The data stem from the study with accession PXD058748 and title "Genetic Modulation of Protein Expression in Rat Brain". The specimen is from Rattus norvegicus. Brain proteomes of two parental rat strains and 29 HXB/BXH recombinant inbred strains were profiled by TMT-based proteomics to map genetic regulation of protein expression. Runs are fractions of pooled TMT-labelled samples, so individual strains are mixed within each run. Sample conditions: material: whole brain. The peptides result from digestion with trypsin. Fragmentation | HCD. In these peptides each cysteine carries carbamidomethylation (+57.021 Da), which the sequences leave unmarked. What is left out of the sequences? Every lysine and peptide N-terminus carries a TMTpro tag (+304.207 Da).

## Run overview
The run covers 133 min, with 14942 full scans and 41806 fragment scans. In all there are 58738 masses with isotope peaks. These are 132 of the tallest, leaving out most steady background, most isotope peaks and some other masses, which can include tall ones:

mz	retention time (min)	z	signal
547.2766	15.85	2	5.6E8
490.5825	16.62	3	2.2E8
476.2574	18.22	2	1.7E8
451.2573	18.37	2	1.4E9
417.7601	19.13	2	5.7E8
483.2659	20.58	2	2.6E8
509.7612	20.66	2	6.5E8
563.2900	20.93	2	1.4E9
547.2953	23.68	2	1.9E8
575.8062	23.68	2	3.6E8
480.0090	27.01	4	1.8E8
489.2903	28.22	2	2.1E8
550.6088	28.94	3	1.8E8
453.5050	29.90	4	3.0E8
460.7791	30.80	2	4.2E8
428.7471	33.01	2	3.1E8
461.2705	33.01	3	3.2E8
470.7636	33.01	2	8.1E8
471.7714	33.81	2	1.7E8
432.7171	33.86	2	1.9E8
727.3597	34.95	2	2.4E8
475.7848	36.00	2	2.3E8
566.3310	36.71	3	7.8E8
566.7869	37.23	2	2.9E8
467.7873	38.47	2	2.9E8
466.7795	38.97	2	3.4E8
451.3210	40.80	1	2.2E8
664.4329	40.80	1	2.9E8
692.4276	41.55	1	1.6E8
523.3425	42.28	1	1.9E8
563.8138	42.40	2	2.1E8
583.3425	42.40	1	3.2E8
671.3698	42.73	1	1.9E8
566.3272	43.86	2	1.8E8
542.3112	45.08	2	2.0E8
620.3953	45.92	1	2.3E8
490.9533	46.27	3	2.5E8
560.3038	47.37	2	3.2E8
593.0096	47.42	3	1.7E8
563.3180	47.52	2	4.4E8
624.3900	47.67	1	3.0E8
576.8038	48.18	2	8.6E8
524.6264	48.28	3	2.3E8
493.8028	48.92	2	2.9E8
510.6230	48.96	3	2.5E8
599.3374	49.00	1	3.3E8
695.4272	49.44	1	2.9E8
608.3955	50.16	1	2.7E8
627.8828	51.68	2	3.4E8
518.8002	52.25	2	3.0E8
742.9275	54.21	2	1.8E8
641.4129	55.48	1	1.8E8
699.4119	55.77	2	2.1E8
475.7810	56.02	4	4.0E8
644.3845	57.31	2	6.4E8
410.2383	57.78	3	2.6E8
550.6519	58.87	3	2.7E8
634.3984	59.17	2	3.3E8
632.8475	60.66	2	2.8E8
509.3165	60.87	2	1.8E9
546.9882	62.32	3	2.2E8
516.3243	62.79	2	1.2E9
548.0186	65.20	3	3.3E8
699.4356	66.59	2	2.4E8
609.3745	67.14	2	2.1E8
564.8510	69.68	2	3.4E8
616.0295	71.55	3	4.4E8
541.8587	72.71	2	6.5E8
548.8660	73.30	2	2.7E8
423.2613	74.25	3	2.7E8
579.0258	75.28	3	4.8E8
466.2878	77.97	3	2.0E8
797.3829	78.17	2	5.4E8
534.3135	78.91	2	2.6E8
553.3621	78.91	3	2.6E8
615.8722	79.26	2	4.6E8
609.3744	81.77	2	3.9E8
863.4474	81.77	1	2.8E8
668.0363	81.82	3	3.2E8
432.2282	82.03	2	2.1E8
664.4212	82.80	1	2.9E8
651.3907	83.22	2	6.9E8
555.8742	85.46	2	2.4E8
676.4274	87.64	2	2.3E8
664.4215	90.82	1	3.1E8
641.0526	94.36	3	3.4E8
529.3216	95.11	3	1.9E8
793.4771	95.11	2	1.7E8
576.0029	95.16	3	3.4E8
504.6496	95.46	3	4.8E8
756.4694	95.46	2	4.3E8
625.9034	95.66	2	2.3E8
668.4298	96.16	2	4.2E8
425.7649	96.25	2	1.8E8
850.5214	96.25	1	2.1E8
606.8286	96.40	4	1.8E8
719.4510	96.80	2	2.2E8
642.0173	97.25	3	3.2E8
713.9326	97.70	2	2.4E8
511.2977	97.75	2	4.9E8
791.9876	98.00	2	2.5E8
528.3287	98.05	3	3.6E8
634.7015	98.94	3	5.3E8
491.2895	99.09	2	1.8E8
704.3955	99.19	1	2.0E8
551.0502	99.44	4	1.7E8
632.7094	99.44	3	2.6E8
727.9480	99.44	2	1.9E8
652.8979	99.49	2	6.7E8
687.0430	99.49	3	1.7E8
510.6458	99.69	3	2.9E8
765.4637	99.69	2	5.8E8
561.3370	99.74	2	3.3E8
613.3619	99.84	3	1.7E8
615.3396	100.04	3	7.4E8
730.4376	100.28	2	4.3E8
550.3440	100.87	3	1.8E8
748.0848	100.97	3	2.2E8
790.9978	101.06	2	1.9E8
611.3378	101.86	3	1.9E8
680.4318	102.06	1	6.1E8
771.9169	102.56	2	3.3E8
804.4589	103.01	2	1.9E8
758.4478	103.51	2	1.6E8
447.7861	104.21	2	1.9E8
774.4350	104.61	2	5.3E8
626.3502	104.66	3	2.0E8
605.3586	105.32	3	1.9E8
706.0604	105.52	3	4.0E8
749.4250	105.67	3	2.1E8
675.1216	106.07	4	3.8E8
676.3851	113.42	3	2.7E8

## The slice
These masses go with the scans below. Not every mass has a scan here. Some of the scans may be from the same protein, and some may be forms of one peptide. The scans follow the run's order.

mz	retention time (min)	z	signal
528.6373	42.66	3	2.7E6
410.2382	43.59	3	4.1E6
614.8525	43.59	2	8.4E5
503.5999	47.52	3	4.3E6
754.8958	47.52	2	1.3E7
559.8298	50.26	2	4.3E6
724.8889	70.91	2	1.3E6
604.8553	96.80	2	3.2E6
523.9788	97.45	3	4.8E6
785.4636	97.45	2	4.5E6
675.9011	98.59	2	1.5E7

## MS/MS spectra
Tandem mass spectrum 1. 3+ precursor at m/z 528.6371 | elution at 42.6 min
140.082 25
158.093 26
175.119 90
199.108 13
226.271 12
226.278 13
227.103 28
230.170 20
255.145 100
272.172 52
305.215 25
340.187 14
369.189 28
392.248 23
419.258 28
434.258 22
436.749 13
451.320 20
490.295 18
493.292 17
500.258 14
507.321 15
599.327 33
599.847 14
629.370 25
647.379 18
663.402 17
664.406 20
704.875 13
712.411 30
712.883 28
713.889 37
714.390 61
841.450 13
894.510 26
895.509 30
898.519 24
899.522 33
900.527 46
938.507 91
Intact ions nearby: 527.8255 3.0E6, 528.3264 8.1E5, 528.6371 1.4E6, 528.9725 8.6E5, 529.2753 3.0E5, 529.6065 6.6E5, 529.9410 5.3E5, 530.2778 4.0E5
Match: GGARPELVNNPR (prob. 99%)
From: A-kinase anchor protein SPHKAP (Sphkap, P0C6C0)
Labelled peaks: 255.145 (y(2)-NH3); 938.507 (y(8)); 175.119 (y(1)); 272.172 (y(2)); 599.327 (y(5)); 712.411 (y(6)); 227.103 (internal PE); 419.258 (b(2)); 369.189 (y(3)-NH3); 158.093 (y(1)-NH3); 629.370 (b(4)-NH3); 305.215 (tag ion); 490.295 (b(3)); 493.292 (b(7)^2); 599.847 (b(9)^2); 500.258 (y(4)); 340.187 (internal PEL); 841.450 (y(7)); 436.749 (b(6)^2); 199.108 (internal PE-CO)

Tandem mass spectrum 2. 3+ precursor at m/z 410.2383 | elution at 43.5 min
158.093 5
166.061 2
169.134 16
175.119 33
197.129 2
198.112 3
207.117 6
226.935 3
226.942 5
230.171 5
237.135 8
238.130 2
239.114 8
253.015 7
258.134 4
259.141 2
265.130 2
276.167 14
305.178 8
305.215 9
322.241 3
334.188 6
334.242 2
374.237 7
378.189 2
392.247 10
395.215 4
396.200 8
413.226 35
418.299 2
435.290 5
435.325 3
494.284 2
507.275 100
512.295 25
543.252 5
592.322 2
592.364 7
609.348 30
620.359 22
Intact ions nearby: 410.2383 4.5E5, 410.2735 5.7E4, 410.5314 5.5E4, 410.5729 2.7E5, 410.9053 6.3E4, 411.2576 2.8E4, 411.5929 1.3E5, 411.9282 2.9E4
Match: SDLPVHTR (prob. 99%)
From: Centrosomal protein 170B (Cep170b, D4A1G8)
Labelled peaks: 507.275 (b(2)); 413.226 (y(3)); 175.119 (y(1)); 609.348 (y(5)); 512.295 (y(4)); 620.359 (b(3)); 169.134 (internal PV-CO); 276.167 (y(2)); 392.247 (b(1)); 305.215 (tag ion); 237.135 (internal VH); 305.178 (y(5)^2); 239.114 (internal HT); 396.200 (y(3)-NH3); 592.364 (a(3)); 207.117 (y(3)^2); 334.188 (internal PVH); 158.093 (y(1)-NH3); 395.215 (y(3)-H2O); 198.112 (y(3)-H2O^2); 259.141 (y(2)-NH3); 197.129 (internal PV); 592.322 (y(5)-NH3); 494.284 (y(4)-H2O)

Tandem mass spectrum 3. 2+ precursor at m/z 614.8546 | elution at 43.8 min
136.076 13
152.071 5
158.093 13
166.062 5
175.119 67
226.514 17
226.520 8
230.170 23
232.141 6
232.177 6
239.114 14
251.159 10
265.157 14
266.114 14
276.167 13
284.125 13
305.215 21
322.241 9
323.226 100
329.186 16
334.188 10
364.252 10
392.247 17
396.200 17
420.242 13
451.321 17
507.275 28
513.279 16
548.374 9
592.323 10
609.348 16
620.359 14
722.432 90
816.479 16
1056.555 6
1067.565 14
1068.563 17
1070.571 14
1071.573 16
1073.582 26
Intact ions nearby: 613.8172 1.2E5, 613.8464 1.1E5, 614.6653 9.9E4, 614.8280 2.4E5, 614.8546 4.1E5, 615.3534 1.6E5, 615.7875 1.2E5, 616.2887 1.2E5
The same neutral mass as scan 2, at another charge and at about the same time. Recurring here: that scan's b(1), b(2), b(3), y(1), y(2) and y(5).
Match: SDLPVHTR (prob. 99%)
From: Centrosomal protein 170B (Cep170b, D4A1G8)
Labelled peaks: 722.432 (y(6)); 175.119 (y(1)); 507.275 (b(2)); 305.215 (tag ion); 392.247 (b(1)); 396.200 (y(3)-NH3); 609.348 (y(5)); 816.479 (b(5)); 620.359 (b(3)); 239.114 (internal HT); 158.093 (y(1)-NH3); 276.167 (y(2)); 364.252 (a(1)); 334.188 (internal PVH); 592.323 (y(5)-NH3)

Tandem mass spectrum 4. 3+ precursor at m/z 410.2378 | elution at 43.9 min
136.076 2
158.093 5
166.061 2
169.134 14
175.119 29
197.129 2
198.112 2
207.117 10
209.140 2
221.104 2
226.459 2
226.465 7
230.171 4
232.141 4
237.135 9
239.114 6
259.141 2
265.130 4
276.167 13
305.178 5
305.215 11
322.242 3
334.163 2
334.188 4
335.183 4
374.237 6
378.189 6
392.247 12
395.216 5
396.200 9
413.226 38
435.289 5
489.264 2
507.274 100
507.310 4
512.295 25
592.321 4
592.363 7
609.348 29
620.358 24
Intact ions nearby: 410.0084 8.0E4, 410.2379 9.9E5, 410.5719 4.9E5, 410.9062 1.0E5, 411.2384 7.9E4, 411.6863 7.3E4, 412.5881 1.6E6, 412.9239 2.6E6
The same precursor as scan 2 and at about the same time. Recurring here: scan 2's b(3), y(1), y(2), y(3), y(3)^2, y(4), y(5) and y(5)^2.
Match: SDLPVHTR (prob. 99%)
From: Centrosomal protein 170B (Cep170b, D4A1G8)
Labelled peaks: 507.274 (b(2)); 413.226 (y(3)); 175.119 (y(1)); 609.348 (y(5)); 512.295 (y(4)); 620.358 (b(3)); 169.134 (internal PV-CO); 276.167 (y(2)); 392.247 (b(1)); 305.215 (tag ion); 207.117 (y(3)^2); 396.200 (y(3)-NH3); 237.135 (internal VH); 592.363 (a(3)); 239.114 (internal HT); 305.178 (y(5)^2); 158.093 (y(1)-NH3); 395.216 (y(3)-H2O); 592.321 (y(5)-NH3); 334.188 (internal PVH); 259.141 (y(2)-NH3); 221.104 (internal HT-H2O); 198.112 (y(3)-H2O^2); 489.264 (b(2)-H2O); 209.140 (internal VH-CO); 197.129 (internal PV)

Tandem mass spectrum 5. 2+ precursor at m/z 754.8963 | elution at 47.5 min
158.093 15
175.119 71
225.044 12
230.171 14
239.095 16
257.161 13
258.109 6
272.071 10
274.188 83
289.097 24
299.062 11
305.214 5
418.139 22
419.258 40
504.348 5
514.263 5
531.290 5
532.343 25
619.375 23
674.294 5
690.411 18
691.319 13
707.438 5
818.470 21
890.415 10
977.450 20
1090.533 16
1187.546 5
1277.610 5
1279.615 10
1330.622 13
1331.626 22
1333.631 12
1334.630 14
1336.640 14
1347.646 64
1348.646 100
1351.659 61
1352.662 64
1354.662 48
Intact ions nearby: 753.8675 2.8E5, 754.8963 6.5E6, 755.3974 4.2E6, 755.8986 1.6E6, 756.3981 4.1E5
Match: NLSAQCQEVR (prob. 99%)
From: Rho guanine nucleotide exchange factor 7 (Arhgef7, A0A8I6AP31)
Labelled peaks: 274.188 (y(2)); 175.119 (y(1)); 419.258 (b(1)); 532.343 (b(2)); 289.097 (internal QC); 619.375 (b(3)); 418.139 (internal CQE); 818.470 (b(5)); 977.450 (y(8)); 690.411 (b(4)); 1090.533 (y(9)); 158.093 (y(1)-NH3); 257.161 (y(2)-NH3); 691.319 (y(5)); 890.415 (y(7)); 258.109 (internal QE); 531.290 (y(4)); 514.263 (y(4)-NH3); 674.294 (y(5)-NH3); 504.348 (a(2)); 305.214 (tag ion)

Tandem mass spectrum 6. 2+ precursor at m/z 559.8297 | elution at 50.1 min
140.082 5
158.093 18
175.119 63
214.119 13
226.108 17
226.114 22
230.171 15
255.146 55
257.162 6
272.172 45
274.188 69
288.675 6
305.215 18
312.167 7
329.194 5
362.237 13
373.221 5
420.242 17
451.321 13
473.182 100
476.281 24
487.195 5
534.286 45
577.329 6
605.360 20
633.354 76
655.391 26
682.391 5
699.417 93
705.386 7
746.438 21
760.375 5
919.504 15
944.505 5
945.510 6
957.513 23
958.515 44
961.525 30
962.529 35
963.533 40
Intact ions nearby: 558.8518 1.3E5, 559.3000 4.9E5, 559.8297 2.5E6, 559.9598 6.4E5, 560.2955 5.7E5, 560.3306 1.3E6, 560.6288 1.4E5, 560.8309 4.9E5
Match: DNVITPR (prob. 98%)
From: Calcium-transporting ATPase type 2C member 1 (Atp2c1, Q64566)
Labelled peaks: 699.417 (y(6)); 633.354 (b(3)); 175.119 (y(1)); 255.146 (y(2)-NH3); 272.172 (y(2)); 534.286 (b(2)); 746.438 (b(4)); 605.360 (a(3)); 158.093 (y(1)-NH3); 305.215 (tag ion); 420.242 (b(1)); 214.119 (internal NV); 373.221 (y(3)); 682.391 (y(6)-NH3)

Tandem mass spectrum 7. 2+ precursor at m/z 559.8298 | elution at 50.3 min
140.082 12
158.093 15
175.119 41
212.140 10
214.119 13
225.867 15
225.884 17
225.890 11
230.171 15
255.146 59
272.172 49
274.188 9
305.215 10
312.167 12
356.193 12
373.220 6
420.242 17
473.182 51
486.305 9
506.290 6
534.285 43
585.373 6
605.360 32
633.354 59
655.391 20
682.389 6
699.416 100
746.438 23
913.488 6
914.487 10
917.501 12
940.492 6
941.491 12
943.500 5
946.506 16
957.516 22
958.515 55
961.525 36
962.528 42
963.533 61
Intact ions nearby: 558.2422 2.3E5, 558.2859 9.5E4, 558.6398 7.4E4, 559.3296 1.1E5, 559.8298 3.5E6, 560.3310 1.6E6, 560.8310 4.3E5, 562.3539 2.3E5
Same precursor as scan 6 and at about the same time. The peaks in common include that scan's b(1), b(2), b(3), b(4), y(1), y(2), y(3) and y(6).
Match: DNVITPR (prob. 99%)
From: Calcium-transporting ATPase type 2C member 1 (Atp2c1, Q64566)
Labelled peaks: 699.416 (y(6)); 633.354 (b(3)); 255.146 (y(2)-NH3); 272.172 (y(2)); 534.285 (b(2)); 175.119 (y(1)); 605.360 (a(3)); 746.438 (b(4)); 420.242 (b(1)); 158.093 (y(1)-NH3); 214.119 (internal NV); 356.193 (y(3)-NH3); 305.215 (tag ion); 486.305 (y(4)); 506.290 (a(2)); 682.389 (y(6)-NH3); 373.220 (y(3)); 585.373 (y(5))

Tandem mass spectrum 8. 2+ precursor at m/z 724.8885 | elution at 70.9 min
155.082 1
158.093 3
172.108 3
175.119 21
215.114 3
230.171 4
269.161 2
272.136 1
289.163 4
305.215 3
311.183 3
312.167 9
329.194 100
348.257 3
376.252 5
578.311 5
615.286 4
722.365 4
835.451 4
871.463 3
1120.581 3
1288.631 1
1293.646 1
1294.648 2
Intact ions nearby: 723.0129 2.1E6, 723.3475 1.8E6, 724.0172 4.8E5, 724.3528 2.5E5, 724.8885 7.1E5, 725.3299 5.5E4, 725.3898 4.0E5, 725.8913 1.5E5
Match: ASDGSLLGDPGR (prob. 95%)
From: Calsenilin (Kcnip3, Q9JM47)
Labelled peaks: 329.194 (y(3)); 175.119 (y(1)); 312.167 (y(3)-NH3); 578.311 (b(3)); 376.252 (b(1)); 722.365 (b(5)); 835.451 (b(6)); 348.257 (a(1)); 158.093 (y(1)-NH3); 871.463 (y(9)); 305.215 (tag ion); 311.183 (y(3)-H2O); 215.114 (y(2)-NH3); 1120.581 (b(9)); 155.082 (internal PG)

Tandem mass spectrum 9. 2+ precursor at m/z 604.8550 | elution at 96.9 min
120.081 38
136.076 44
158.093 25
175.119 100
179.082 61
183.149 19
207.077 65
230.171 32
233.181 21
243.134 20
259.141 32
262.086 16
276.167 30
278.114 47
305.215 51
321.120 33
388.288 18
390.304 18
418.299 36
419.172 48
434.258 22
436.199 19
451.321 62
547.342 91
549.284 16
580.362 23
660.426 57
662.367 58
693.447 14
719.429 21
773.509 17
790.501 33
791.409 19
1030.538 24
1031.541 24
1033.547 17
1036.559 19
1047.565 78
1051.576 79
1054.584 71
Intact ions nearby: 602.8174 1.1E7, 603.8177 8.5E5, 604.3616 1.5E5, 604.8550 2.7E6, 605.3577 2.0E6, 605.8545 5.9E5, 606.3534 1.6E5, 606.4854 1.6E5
Match: IEILCTR (prob. 65%); or IEIICTR (prob. 15%); or LELICTR (prob. 15%)
These differ only by I and L, which have the same mass.
From: Annexin (Anxa7, F7F6D1)
Labelled peaks for the first candidate: 175.119 (y(1)); 547.342 (b(2)); 662.367 (y(5)); 660.426 (b(3)); 305.215 (tag ion); 419.172 (y(3)-NH3); 418.299 (b(1)); 259.141 (y(2)-NH3); 276.167 (y(2)); 158.093 (y(1)-NH3); 436.199 (y(3)); 791.409 (y(6)); 390.304 (a(1)); 773.509 (b(4)); 549.284 (y(4))

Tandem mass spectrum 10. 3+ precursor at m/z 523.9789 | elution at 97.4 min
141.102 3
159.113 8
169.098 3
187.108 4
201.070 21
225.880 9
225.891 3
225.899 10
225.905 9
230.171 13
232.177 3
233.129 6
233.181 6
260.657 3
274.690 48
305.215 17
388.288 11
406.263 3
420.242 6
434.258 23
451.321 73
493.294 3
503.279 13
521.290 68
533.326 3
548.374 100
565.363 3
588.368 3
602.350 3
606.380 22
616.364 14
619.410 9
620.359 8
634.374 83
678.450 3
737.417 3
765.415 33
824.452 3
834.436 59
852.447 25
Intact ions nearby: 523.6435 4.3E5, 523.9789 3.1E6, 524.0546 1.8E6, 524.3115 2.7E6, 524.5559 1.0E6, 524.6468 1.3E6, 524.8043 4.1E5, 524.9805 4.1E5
Match: ESLMSVAPK (prob. 99%)
From: 4-aminobutyrate aminotransferase, mitochondrial (Abat, P50554)
Labelled peaks: 548.374 (y(2)); 634.374 (b(3)); 451.321 (y(1)); 521.290 (b(2)); 834.436 (b(5)-H2O); 274.690 (y(2)^2); 765.415 (b(4)); 852.447 (b(5)); 434.258 (b(1)); 606.380 (a(3)); 305.215 (tag ion); 616.364 (b(3)-H2O); 503.279 (b(2)-H2O); 619.410 (y(3)); 159.113 (internal SV-CO); 187.108 (internal SV); 493.294 (a(2)); 141.102 (internal AP-CO); 737.417 (a(4)); 406.263 (a(1)); 169.098 (internal AP); 824.452 (a(5))

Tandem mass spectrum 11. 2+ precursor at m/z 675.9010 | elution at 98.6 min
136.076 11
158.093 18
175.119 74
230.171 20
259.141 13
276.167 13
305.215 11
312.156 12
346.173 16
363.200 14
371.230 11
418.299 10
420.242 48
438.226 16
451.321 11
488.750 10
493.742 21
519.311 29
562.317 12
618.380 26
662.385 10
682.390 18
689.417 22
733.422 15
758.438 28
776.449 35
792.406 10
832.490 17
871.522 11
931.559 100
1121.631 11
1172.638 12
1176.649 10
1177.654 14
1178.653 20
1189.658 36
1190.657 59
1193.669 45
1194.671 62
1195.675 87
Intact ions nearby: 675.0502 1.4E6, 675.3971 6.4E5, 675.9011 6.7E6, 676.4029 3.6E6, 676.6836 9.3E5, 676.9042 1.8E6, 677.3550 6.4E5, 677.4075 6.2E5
Match: DVVASLVSTR (prob. 99%)
From: Neogenin (Neo1, P97603)
Labelled peaks: 931.559 (y(9)); 175.119 (y(1)); 420.242 (b(1)); 776.449 (b(5)); 519.311 (b(2)); 758.438 (b(5)-H2O); 618.380 (b(3)); 689.417 (b(4)); 158.093 (y(1)-NH3); 832.490 (y(8)); 346.173 (y(3)-NH3); 733.422 (y(7)); 363.200 (y(3)); 259.141 (y(2)-NH3); 276.167 (y(2)); 371.230 (internal VASL); 871.522 (b(6)-H2O); 305.215 (tag ion); 662.385 (y(6))

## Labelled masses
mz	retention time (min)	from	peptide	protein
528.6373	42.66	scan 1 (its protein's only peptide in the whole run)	GGARPELVNNPR	Sphkap (rests on one peptide)
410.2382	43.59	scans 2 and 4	SDLPVHTR	Cep170b
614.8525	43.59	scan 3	SDLPVHTR	Cep170b
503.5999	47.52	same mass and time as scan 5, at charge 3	NLSAQCQEVR	Arhgef7
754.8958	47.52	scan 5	NLSAQCQEVR	Arhgef7
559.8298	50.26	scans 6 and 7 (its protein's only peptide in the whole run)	DNVITPR	Atp2c1 (rests on one peptide)
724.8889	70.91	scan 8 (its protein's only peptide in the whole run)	ASDGSLLGDPGR	Kcnip3 (rests on one peptide)
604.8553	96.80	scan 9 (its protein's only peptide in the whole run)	IEILCTR (I or L uncertain)	Anxa7 (rests on one peptide)
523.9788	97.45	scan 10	ESLMSVAPK	Abat
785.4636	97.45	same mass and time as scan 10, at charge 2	ESLMSVAPK	Abat
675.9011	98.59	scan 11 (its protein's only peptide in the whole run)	DVVASLVSTR	Neo1 (rests on one peptide)